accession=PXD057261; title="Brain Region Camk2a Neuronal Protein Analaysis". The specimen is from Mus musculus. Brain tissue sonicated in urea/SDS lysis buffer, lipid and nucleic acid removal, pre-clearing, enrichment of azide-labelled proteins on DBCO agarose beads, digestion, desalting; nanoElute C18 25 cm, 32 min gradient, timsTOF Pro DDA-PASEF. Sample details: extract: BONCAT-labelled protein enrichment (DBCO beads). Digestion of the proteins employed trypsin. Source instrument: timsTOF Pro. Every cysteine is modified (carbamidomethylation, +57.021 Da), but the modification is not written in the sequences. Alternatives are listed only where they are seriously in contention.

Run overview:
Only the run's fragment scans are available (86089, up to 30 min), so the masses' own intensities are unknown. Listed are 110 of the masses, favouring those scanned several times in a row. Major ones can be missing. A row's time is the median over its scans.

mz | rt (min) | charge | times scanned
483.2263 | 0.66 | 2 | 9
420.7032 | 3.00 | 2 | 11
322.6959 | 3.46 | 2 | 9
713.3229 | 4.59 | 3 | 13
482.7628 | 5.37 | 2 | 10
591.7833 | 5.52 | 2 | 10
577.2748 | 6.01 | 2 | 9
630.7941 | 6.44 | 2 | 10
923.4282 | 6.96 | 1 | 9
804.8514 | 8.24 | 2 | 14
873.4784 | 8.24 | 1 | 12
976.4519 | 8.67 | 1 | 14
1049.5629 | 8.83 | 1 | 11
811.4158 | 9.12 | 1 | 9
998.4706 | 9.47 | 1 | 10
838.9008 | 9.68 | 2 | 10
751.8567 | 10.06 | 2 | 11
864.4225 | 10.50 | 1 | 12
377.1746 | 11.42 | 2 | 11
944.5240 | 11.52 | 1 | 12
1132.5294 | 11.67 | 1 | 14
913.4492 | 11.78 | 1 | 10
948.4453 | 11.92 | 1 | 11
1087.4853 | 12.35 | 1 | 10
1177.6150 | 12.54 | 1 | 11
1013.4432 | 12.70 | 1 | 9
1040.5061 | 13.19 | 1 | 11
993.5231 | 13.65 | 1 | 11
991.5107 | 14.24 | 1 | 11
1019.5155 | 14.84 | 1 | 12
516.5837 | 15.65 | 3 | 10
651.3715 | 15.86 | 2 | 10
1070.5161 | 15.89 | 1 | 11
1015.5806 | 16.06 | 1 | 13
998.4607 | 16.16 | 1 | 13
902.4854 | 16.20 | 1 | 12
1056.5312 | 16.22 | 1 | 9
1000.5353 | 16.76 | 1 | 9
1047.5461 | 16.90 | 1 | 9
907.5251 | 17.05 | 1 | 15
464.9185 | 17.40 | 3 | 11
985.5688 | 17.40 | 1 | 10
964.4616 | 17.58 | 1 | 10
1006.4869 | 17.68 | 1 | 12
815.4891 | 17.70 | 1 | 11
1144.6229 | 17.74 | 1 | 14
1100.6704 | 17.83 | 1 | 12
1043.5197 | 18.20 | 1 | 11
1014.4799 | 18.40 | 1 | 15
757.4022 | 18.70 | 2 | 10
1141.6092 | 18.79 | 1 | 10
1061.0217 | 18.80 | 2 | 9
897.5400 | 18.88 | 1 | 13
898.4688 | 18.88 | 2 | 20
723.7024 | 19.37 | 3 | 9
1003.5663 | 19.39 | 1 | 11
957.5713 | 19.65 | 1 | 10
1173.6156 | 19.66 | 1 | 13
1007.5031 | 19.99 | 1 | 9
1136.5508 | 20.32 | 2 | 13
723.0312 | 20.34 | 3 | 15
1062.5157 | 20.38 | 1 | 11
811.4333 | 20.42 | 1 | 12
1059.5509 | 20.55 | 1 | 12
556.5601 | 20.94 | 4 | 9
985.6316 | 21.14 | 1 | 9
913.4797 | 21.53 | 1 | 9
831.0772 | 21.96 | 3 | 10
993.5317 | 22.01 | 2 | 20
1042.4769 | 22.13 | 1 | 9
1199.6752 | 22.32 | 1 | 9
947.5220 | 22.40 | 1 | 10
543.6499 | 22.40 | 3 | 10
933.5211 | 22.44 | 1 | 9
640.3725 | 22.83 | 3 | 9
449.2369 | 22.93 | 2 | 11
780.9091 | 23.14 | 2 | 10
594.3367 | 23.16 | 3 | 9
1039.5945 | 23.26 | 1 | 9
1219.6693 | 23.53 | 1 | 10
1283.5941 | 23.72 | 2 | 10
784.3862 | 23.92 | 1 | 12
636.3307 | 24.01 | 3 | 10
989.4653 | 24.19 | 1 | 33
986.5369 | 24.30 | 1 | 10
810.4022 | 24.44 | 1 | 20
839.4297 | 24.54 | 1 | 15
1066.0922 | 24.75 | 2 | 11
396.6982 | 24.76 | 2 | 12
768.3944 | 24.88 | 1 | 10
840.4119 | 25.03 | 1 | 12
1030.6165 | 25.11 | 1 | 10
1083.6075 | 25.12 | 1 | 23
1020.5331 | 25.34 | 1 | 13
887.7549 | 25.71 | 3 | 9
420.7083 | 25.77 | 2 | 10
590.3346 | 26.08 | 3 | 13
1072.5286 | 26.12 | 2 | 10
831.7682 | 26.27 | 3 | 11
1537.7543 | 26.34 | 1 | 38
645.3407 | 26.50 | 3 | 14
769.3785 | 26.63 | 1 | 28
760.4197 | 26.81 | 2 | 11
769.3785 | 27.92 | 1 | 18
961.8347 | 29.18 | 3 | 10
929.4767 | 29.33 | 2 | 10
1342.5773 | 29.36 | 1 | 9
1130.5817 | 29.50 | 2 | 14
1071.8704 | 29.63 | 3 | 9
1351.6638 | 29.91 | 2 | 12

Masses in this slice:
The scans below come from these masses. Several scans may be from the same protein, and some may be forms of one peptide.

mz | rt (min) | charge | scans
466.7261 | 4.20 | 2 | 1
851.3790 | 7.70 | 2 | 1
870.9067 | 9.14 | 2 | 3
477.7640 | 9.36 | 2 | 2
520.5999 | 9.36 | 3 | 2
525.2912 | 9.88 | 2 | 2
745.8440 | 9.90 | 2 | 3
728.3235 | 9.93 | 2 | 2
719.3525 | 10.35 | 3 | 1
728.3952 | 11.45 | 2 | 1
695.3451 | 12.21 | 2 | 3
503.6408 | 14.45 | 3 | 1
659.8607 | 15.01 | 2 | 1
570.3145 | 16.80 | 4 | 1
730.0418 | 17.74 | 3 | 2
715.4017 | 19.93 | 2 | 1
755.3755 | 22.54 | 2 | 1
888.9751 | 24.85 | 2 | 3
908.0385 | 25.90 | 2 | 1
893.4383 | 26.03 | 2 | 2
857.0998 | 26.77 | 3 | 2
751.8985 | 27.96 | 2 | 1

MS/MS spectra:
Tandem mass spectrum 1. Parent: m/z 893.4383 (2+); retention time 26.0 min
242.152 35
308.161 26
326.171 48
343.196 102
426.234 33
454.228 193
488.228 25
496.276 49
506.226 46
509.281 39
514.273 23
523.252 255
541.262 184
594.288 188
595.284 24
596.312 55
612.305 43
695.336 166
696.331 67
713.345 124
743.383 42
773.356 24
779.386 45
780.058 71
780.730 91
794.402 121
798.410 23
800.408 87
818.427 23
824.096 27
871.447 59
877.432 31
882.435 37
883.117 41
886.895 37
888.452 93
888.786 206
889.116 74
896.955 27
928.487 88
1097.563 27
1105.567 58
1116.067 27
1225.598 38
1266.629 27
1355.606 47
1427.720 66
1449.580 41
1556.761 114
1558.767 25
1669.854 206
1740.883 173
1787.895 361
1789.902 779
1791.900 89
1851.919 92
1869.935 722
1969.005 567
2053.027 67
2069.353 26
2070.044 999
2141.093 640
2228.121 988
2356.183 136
Ions assigned: no ion series assigned
Peptide: unassigned

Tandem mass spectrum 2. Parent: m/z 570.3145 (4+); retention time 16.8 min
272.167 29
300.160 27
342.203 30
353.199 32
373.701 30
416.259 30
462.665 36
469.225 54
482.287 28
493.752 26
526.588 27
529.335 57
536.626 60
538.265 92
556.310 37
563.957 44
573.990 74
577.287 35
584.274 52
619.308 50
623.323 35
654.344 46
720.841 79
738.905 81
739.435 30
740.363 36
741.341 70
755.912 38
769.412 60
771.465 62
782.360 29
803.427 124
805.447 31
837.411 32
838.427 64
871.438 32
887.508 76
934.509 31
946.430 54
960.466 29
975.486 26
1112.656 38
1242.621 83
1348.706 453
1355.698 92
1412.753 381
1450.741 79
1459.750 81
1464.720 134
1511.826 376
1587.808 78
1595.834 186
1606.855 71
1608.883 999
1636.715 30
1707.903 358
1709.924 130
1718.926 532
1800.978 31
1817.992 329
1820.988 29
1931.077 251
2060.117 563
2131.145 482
Ions assigned: 482.287 is y4, 1348.706 is y11, 738.905 is y12^2, 803.427 is y13^2, 1718.926 is y14, 1817.992 is y15, 1931.077 is y16, 2060.117 is y17, 2131.145 is y18, 934.509 is b16^2, 1800.978 is y15-NH3, 342.203 is ELV internal
Peptide: FAELVLEKPLDREQQAVHR (confidence 0.99)
From: MKIAA1400 protein (Pcdh10, Q80TE2)

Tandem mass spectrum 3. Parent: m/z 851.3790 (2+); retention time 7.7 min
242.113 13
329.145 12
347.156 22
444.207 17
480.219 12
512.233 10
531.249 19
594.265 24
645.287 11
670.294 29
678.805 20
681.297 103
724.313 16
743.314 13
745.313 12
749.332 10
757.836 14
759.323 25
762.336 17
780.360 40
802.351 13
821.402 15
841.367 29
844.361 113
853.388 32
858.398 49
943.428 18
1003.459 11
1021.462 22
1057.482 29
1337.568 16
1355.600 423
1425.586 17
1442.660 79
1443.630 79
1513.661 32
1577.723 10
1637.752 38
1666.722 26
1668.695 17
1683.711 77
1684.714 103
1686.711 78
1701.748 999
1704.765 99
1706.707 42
Ions assigned: 480.219 is y4, 594.265 is y6, 681.297 is y7, 844.361 is y8, 943.428 is y9, 1057.482 is y10, 1355.600 is y13, 1442.660 is y14, 1513.661 is y15, 347.156 is b4, 444.207 is b5, 531.249 is b6, 645.287 is b7, 759.323 is b8, 858.398 is b9, 1021.462 is b10, 780.360 is y8-CH4SO, 1337.568 is y13-H2O, 1425.586 is y14-NH3, 242.113 is b3-H2O, 329.145 is b4-H2O, 841.367 is b9-NH3, 1003.459 is b10-H2O, 1701.748 is p
Peptide: STASPSNNVYSGGSM(+15.99)AR (confidence 0.99)
From: Serine/threonine-protein kinase MARK1 (Mark1, Q8VHJ5)

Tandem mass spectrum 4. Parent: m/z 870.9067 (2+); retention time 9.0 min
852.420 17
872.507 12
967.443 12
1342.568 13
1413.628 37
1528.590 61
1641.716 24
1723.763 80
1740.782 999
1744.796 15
Ions assigned: 852.420 is y6, 967.443 is y7, 1342.568 is y10, 1641.716 is y13, 1740.782 is p
Peptide: VLDANTCDYEQKER (confidence 0.90)
From: Serine/threonine-protein kinase MARK1 (Mark1, Q8VHJ5)

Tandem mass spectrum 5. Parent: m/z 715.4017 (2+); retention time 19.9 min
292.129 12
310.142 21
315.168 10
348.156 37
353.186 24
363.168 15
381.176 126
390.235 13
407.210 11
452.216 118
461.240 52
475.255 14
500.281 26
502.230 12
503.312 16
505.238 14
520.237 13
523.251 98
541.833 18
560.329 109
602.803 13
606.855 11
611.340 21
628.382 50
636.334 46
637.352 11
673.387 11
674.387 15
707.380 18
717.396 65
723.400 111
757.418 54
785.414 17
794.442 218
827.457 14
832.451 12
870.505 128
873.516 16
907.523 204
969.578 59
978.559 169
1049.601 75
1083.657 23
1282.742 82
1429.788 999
Ions assigned: 500.281 is y4, 628.382 is y5, 757.418 is y6, 870.505 is y7, 969.578 is y8, 541.833 is y9^2, 1282.742 is y11, 348.156 is b3, 461.240 is b4, 673.387 is b6, 611.340 is y5-NH3
Peptide: FAELVLEKPLDR (confidence 0.99)
From: MKIAA1400 protein (Pcdh10, Q80TE2)

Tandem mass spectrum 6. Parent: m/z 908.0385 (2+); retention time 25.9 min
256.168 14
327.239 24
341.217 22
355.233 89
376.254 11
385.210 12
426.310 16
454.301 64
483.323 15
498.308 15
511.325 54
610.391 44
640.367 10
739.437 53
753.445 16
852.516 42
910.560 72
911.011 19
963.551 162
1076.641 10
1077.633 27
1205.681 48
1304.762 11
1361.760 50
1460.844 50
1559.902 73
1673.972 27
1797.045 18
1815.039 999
Ions assigned: 376.254 is y3, 963.551 is y8, 1076.641 is y9, 1205.681 is y10, 1304.762 is y11, 1361.760 is y12, 1460.844 is y13, 1559.902 is y14, 256.168 is b3, 355.233 is b4, 454.301 is b5, 511.325 is b6, 610.391 is b7, 739.437 is b8, 852.516 is b9, 327.239 is a4, 426.310 is a5, 385.210 is VGVE internal
Peptide: AAIVVGVELPVYDITKK (confidence 0.99)
From: Kidney mitochondrial carrier protein 1 (Slc25a30, Q9CR58) (or a close relative)

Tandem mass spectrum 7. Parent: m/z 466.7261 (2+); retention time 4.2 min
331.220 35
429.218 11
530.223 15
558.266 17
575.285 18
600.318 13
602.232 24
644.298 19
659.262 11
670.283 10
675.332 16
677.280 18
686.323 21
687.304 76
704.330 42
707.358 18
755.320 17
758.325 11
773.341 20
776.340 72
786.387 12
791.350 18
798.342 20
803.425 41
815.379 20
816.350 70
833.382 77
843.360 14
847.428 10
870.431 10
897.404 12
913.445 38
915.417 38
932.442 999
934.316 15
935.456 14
Ions assigned: 331.220 is y2, 575.285 is y4, 704.330 is y5, 833.382 is y6, 602.232 is b5, 758.325 is b6, 429.218 is y3-NH3, 558.266 is y4-NH3, 686.323 is y5-H2O, 687.304 is y5-NH3, 815.379 is y6-H2O, 816.350 is y6-NH3, 932.442 is p, 530.223 is EEDR internal
Peptide: VEEEDRR (confidence 0.99)
From: Band 4.1-like protein 3 (Epb41l3, Q9WV92)

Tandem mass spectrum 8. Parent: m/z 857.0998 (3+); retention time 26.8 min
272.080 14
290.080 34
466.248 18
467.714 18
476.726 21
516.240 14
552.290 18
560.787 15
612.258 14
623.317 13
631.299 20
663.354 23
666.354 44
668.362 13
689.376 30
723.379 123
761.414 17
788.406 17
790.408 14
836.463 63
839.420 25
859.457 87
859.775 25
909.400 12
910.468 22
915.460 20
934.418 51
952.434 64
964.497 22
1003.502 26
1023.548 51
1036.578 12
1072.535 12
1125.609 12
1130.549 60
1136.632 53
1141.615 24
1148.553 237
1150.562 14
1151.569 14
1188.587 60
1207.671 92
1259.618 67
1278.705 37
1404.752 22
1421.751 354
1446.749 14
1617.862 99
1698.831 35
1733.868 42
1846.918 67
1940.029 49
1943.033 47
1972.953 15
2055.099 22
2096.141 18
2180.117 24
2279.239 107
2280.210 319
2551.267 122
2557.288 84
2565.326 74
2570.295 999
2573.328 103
Ions assigned: 466.248 is y4, 666.354 is y6, 723.379 is y7, 836.463 is y8, 1036.578 is y10, 1421.751 is y14, 1617.862 is y16, 1940.029 is y19, 2096.141 is y20, 2280.210 is y22, 290.080 is b2, 952.434 is b8, 476.726 is b8^2, 1148.553 is b10, 623.317 is b11^2, 1846.918 is b17, 612.258 is b5-H2O, 934.418 is b8-H2O, 467.714 is b8-H2O^2, 516.240 is b9-H2O^2, 1130.549 is b10-H2O, 915.460 is b17-NH3^2, 1972.953 is b19-H2O, 663.354 is PSRPPQ internal
Peptide: ECPSRPPQPVPNSSSLLGSLFGSR (confidence 0.90)
From: IQ motif and Sec7 domain 1 (Iqsec1, E9PUA3)

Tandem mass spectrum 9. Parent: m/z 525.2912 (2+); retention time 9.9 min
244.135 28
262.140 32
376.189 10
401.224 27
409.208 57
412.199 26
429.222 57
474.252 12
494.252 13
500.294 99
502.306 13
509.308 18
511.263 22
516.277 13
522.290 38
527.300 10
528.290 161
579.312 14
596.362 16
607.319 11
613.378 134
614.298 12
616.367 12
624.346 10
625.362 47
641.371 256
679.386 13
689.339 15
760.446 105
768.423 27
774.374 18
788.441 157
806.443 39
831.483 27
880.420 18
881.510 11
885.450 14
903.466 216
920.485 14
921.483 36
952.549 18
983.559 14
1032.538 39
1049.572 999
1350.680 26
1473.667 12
Ions assigned: 262.140 is y2, 409.208 is y3, 522.290 is y4, 806.443 is y7, 429.222 is b4, 528.290 is b5, 641.371 is b6, 788.441 is b7, 903.466 is b8, 412.199 is b4-NH3, 511.263 is b5-NH3, 624.346 is b6-NH3, 885.450 is b8-H2O, 401.224 is a4, 500.294 is a5, 613.378 is a6, 760.446 is a7, 516.277 is p-H2O^2, 1049.572 is p, 376.189 is LFD internal
Peptide: SRGQVLFDK (confidence 0.99)
From: Band 4.1-like protein 3 (Epb41l3, Q9WV92)

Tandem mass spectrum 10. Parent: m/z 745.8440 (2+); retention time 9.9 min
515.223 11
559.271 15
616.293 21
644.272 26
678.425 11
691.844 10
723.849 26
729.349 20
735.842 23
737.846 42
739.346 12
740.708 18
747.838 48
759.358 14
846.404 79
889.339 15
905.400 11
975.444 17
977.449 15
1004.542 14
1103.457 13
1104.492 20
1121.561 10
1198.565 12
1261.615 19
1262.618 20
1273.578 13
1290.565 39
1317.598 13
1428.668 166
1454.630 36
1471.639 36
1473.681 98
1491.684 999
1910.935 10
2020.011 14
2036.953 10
Ions assigned: 846.404 is y9, 975.444 is y10, 1104.492 is y11, 1290.565 is y12, 515.223 is b5, 644.272 is b6
Peptide: GAAWEEPSSGNGTAR via the M+1 peak (confidence 0.80); alternatively something unlisted (confidence 0.20)
From: Protein RCC2 (Rcc2, Q8BK67), if the peptide is right

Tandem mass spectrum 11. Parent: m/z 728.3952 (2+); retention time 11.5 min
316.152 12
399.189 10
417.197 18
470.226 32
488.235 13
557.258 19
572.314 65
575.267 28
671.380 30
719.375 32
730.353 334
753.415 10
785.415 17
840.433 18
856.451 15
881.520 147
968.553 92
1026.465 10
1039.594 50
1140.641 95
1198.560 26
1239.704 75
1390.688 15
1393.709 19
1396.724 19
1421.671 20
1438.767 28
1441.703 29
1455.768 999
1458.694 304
Ions assigned: 572.314 is y5, 671.380 is y6, 881.520 is y8, 968.553 is y9, 1039.594 is y10, 1140.641 is y11, 1239.704 is y12, 316.152 is b3, 417.197 is b4, 488.235 is b5, 575.267 is b6, 399.189 is b4-H2O, 470.226 is b5-H2O, 557.258 is b6-H2O
Peptide: SEVTASPLVGPDRK (confidence 0.99)
From: Serine/threonine-protein kinase MARK1 (Mark1, Q8VHJ5)

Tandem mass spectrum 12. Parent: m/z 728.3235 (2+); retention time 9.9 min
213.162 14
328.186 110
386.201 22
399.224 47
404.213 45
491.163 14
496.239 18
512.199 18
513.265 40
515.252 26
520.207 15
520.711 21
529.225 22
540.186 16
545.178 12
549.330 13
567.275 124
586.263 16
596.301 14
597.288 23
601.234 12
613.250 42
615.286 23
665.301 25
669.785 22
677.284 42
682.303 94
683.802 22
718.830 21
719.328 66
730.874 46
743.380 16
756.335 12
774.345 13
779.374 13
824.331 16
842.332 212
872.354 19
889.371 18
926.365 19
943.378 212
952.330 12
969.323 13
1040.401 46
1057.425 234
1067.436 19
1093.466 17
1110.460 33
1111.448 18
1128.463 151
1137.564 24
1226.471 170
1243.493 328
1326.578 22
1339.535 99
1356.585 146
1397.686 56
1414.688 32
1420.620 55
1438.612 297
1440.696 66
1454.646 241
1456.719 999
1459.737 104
Ions assigned: 404.213 is y3, 567.275 is y4, 682.303 is y5, 842.332 is y6, 943.378 is y7, 1057.425 is y8, 1128.463 is y9, 1243.493 is y10, 1356.585 is y11, 213.162 is b2, 328.186 is b3, 399.224 is b4, 513.265 is b5, 774.345 is b7, 889.371 is b8, 386.201 is y3-H2O, 824.331 is y6-H2O, 926.365 is y7-NH3, 1040.401 is y8-NH3, 520.207 is y8-H2O^2, 1110.460 is y9-H2O, 1111.448 is y9-NH3, 1226.471 is y10-NH3, 613.250 is y10-H2O^2, 1339.535 is y11-NH3, 669.785 is y11-H2O^2, 496.239 is b5-NH3, 596.301 is b6-H2O, 597.288 is b6-NH3, 756.335 is b7-H2O, 872.354 is b8-NH3, 719.328 is p-H2O^2
Peptide: VLDANTCDYEQK (confidence 0.99)
From: Serine/threonine-protein kinase MARK1 (Mark1, Q8VHJ5)

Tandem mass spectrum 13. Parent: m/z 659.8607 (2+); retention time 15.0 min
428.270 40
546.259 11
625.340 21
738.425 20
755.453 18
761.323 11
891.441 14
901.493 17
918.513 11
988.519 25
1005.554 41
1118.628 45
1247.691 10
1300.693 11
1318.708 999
Ions assigned: 428.270 is y3, 755.453 is y6, 918.513 is y7, 1005.554 is y8, 1118.628 is y9, 1247.691 is y10, 891.441 is b8, 625.340 is y5-NH3, 738.425 is y6-NH3, 901.493 is y7-NH3, 988.519 is y8-NH3, 546.259 is b5-H2O, 1318.708 is p
Peptide: AELSYLVDRPR (confidence 0.99)
From: MKIAA1400 protein (Pcdh10, Q80TE2)

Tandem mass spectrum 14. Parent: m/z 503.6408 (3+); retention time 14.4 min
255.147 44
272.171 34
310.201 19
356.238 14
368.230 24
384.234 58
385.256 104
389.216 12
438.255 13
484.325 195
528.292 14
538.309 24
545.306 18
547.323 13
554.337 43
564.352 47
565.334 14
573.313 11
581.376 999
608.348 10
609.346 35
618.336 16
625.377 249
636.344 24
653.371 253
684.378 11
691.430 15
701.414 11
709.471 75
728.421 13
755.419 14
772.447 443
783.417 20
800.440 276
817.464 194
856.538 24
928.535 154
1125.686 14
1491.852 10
Ions assigned: 272.171 is y2, 385.256 is y3, 484.325 is y4, 581.376 is y5, 709.471 is y6, 856.538 is y7, 1125.686 is y10, 384.234 is b4, 653.371 is b7, 800.440 is b8, 928.535 is b9, 255.147 is y2-NH3, 368.230 is y3-NH3, 564.352 is y5-NH3, 554.337 is y10-H2O^2, 636.344 is b7-NH3, 783.417 is b8-NH3, 356.238 is a4, 625.377 is a7, 772.447 is a8, 545.306 is PTAFK internal
Peptide: GAVRPTAFKPVLPR (confidence 0.99)
From: Leucine zipper putative tumor suppressor 1 (Lzts1, P60853)

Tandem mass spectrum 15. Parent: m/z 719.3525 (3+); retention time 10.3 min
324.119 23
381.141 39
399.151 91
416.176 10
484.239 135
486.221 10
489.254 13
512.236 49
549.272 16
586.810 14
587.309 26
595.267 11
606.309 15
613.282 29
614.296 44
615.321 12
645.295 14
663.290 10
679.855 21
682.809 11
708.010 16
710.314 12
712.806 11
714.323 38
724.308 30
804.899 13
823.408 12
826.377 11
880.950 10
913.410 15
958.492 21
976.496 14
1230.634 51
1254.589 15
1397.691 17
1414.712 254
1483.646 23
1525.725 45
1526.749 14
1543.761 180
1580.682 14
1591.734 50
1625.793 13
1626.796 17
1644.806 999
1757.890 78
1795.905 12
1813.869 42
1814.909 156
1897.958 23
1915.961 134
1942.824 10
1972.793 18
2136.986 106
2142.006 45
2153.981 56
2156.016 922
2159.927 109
Ions assigned: 976.496 is y8, 586.810 is y10^2, 615.321 is y11^2, 1414.712 is y13, 1543.761 is y14, 1644.806 is y15, 1757.890 is y16, 1814.909 is y17, 1915.961 is y18, 958.492 is y18^2, 399.151 is b4, 512.236 is b5, 613.282 is b6, 1397.691 is y13-NH3, 1626.796 is y15-H2O, 1897.958 is y18-H2O, 324.119 is b3-H2O, 381.141 is b4-H2O, 595.267 is b6-H2O, 724.308 is b7-H2O, 484.239 is a5, 416.176 is TEGQ internal
Peptide: (-17.03)-QETGITEGQGPVGEEEEKKK (confidence 0.90)
From: Density-regulated protein (Denr, Q9CQJ6)

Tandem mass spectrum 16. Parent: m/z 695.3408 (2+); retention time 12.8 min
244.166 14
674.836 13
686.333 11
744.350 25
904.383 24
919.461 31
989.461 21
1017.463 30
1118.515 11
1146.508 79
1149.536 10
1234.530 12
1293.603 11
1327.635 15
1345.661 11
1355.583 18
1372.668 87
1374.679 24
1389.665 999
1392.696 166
Ions assigned: 244.166 is y2, 744.350 is b6, 904.383 is b7, 1017.463 is b8, 1146.508 is b9, 1118.515 is a9, 686.333 is p-H2O^2, 1389.665 is p
Peptide: TRDELECLEPK (confidence 0.90)
From: Leucine zipper putative tumor suppressor 1 (Lzts1, P60853)

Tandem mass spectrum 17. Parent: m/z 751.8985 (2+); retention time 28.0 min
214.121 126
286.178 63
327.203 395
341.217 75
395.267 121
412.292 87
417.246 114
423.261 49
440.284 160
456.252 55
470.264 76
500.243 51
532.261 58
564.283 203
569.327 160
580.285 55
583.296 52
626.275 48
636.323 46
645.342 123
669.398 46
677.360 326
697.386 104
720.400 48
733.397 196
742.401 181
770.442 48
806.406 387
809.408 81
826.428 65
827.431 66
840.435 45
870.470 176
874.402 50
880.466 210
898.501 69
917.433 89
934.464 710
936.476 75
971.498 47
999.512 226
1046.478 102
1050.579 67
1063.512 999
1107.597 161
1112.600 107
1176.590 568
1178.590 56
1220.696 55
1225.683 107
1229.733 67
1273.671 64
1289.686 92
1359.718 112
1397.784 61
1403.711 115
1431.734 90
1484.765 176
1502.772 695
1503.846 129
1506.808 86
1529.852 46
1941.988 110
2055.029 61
Ions assigned: 417.246 is y3, 564.283 is y4, 677.360 is y5, 806.406 is y6, 934.464 is y7, 1063.512 is y8, 532.261 is y8^2, 1176.590 is y9, 1289.686 is y10, 645.342 is y10^2, 1403.711 is y11, 214.121 is b2, 327.203 is b3, 440.284 is b4, 569.327 is b5, 697.386 is b6, 826.428 is b7, 870.470 is y7-CH4SO, 917.433 is y7-NH3, 999.512 is y8-CH4SO, 1046.478 is y8-NH3, 1112.600 is y9-CH4SO, 580.285 is y9-NH3^2, 1225.683 is y10-CH4SO, 423.261 is b4-NH3, 809.408 is b7-NH3, 412.292 is a4, 341.217 is NLL internal, 827.431 is b7 M+1
Peptide: VNLLEQELM(+15.99)ELR (confidence 0.99)
From: Leucine zipper putative tumor suppressor 1 (Lzts1, P60853)

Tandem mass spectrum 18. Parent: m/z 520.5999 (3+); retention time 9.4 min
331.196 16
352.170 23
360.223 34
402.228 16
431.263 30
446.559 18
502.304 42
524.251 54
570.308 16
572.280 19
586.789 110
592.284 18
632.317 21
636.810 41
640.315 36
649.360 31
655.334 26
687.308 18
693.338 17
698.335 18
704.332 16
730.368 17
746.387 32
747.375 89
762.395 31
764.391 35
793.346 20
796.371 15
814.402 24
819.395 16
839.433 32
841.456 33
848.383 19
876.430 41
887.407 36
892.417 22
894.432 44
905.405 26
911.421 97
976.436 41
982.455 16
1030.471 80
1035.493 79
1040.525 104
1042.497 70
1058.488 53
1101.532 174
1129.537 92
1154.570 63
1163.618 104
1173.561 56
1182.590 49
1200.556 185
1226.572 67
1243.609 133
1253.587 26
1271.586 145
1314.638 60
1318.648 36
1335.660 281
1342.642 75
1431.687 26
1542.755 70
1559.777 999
Ions assigned: 360.223 is y4, 431.263 is y5, 502.304 is y6, 649.360 is y7, 764.391 is y8, 1163.618 is y11, 1335.660 is y13, 911.421 is b8, 1058.488 is b9, 1129.537 is b10, 1200.556 is b11, 1271.586 is b12, 1342.642 is b13, 746.387 is y8-H2O, 747.375 is y8-NH3, 1318.648 is y13-NH3, 592.284 is b11-NH3^2, 1253.587 is b12-H2O, 698.335 is b14-H2O^2, 1101.532 is a10, 1243.609 is a12, 1314.638 is a13, 1559.777 is p
Peptide: (-18.01)-EIGDKDRDFAAAAAK (confidence 0.70); alternatively something unlisted (confidence 0.30)
From: Band 4.1-like protein 3 (Epb41l3, Q9WV92), if the peptide is right

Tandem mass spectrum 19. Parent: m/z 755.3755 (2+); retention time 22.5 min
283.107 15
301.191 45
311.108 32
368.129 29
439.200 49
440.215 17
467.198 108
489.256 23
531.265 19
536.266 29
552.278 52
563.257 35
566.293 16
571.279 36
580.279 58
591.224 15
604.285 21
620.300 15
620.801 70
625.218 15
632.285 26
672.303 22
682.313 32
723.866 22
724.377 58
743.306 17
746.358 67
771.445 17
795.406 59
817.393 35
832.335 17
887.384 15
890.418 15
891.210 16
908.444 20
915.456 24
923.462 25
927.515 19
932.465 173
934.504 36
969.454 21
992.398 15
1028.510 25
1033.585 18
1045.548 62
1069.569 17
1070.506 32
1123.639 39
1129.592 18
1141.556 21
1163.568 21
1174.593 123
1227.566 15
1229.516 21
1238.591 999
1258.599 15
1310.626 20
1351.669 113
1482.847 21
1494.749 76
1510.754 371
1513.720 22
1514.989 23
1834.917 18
Ions assigned: 682.313 is y5, 795.406 is y6, 923.462 is y7, 1070.506 is y8, 1141.556 is y9, 571.279 is y9^2, 1238.591 is y10, 1351.669 is y11, 1174.593 is y10-CH4SO, 746.358 is p-H2O^2, 672.303 is PAM(+15.99)QLD internal
Peptide: SAIPAM(+15.99)QLDCFIK (confidence 0.99)
From: Peflin (Pef1, Q8BFY6)

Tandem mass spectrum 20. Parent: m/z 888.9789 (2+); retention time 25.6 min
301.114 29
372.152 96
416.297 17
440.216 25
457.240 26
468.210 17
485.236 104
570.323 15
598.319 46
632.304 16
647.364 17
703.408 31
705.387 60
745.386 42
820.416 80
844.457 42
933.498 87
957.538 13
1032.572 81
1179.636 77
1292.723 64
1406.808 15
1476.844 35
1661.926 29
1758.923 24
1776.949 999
Ions assigned: 416.297 is y3, 705.387 is y6, 820.416 is y7, 933.498 is y8, 1032.572 is y9, 1179.636 is y10, 1292.723 is y11, 703.408 is y12^2, 1476.844 is y13, 1661.926 is y15, 301.114 is b3, 372.152 is b4, 485.236 is b5, 598.319 is b6, 745.386 is b7, 844.457 is b8, 957.538 is b9, 468.210 is b5-NH3, 457.240 is a5, 570.323 is a6, 1776.949 is p
Peptide: DGQAIIFVIDSSDKLR (confidence 0.99)
From: ADP-ribosylation factor-like protein 6 (Arl6, O88848)

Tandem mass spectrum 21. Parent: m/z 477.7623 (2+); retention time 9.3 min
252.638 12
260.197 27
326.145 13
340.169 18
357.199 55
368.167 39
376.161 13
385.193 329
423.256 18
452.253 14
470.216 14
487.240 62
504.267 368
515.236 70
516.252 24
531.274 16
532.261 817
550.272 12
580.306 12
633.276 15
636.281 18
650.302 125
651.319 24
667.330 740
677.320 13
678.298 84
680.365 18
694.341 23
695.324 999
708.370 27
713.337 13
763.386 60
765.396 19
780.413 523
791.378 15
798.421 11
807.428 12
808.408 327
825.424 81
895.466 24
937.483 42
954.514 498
Ions assigned: 260.197 is y2, 423.256 is y3, 385.193 is b3, 532.261 is b4, 695.324 is b5, 808.408 is b6, 368.167 is b3-NH3, 515.236 is b4-NH3, 677.320 is b5-H2O, 678.298 is b5-NH3, 791.378 is b6-NH3, 357.199 is a3, 504.267 is a4, 667.330 is a5, 780.413 is a6, 954.514 is p, 376.161 is NNF internal
Peptide: RNNFYIK (confidence 0.99)
From: Band 4.1-like protein 3 (Epb41l3, Q9WV92)

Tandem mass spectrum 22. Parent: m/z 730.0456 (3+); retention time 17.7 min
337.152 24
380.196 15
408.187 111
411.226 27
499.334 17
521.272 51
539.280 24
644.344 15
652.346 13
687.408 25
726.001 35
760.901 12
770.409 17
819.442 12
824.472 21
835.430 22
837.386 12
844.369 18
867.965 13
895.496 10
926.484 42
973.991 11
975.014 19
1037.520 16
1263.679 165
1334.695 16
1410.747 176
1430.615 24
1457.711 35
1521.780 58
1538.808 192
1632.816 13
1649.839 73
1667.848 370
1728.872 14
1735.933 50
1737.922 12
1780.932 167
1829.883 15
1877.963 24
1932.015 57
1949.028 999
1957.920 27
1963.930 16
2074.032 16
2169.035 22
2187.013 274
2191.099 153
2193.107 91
Ions assigned: 499.334 is y4, 687.408 is y6, 824.472 is y7, 1263.679 is y12, 1410.747 is y13, 1538.808 is y14, 1667.848 is y15, 1780.932 is y16, 926.484 is y17^2, 1949.028 is y18, 975.014 is y18^2, 337.152 is b3, 408.187 is b4, 521.272 is b5, 1521.780 is y14-NH3, 760.901 is y14-H2O^2, 1649.839 is y15-H2O, 411.226 is PALE internal, 539.280 is PALEQ internal
Peptide: (-17.03)-QQPALEQFPEAAAHSTPVKR (confidence 0.99)
From: Band 4.1-like protein 3 (Epb41l3, Q9WV92)

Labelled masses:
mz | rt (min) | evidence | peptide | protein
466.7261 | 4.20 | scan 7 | VEEEDRR | Epb41l3
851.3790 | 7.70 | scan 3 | STASPSNNVYSGGSM(+15.99)AR | Mark1
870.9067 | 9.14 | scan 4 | VLDANTCDYEQKER | Mark1
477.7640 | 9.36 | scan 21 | RNNFYIK | Epb41l3
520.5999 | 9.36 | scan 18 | (-18.01)-EIGDKDRDFAAAAAK (uncertain) | Epb41l3, if the peptide is right
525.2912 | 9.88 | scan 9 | SRGQVLFDK | Epb41l3
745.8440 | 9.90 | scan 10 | GAAWEEPSSGNGTAR via the M+1 peak (uncertain) | Rcc2, if the peptide is right
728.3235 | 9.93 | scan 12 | VLDANTCDYEQK | Mark1
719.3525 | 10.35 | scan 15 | (-17.03)-QETGITEGQGPVGEEEEKKK | Denr
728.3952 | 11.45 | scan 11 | SEVTASPLVGPDRK | Mark1
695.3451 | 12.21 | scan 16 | TRDELECLEPK | Lzts1
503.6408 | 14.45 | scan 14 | GAVRPTAFKPVLPR | Lzts1
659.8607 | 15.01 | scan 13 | AELSYLVDRPR | Pcdh10
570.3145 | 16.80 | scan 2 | FAELVLEKPLDREQQAVHR | Pcdh10
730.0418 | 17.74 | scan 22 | (-17.03)-QQPALEQFPEAAAHSTPVKR | Epb41l3
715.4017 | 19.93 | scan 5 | FAELVLEKPLDR | Pcdh10
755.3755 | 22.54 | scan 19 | SAIPAM(+15.99)QLDCFIK | Pef1
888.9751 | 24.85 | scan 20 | DGQAIIFVIDSSDKLR | Arl6
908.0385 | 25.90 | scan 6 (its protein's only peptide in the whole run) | AAIVVGVELPVYDITKK | Slc25a30 (or a close relative) (rests on one peptide)
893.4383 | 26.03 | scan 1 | not assigned | -
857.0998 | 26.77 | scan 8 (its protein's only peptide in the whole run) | ECPSRPPQPVPNSSSLLGSLFGSR | Iqsec1 (rests on one peptide)
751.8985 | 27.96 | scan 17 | VNLLEQELM(+15.99)ELR | Lzts1

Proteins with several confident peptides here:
- Scans 2, 5 and 13: 3 peptides of MKIAA1400 protein (Pcdh10, Q80TE2). These scans cover residues 238-256 and 941-951 of its 1098 residues.
- Scans 3, 4, 11 and 12: 4 peptides of Serine/threonine-protein kinase MARK1 (Mark1, Q8VHJ5). These scans cover residues 470-483, 485-501 and 724-737 of its 795 residues.
- Scans 7, 9, 21 and 22: 4 peptides of Band 4.1-like protein 3 (Epb41l3, Q9WV92). These scans cover residues 49-68, 138-146, 352-358 and 505-511 of its 929 residues. Scan 18 may belong here too.
- Scans 14, 16 and 17: 3 peptides of Leucine zipper putative tumor suppressor 1 (Lzts1, P60853). These scans cover residues 120-133, 302-312 and 466-477 of its 599 residues.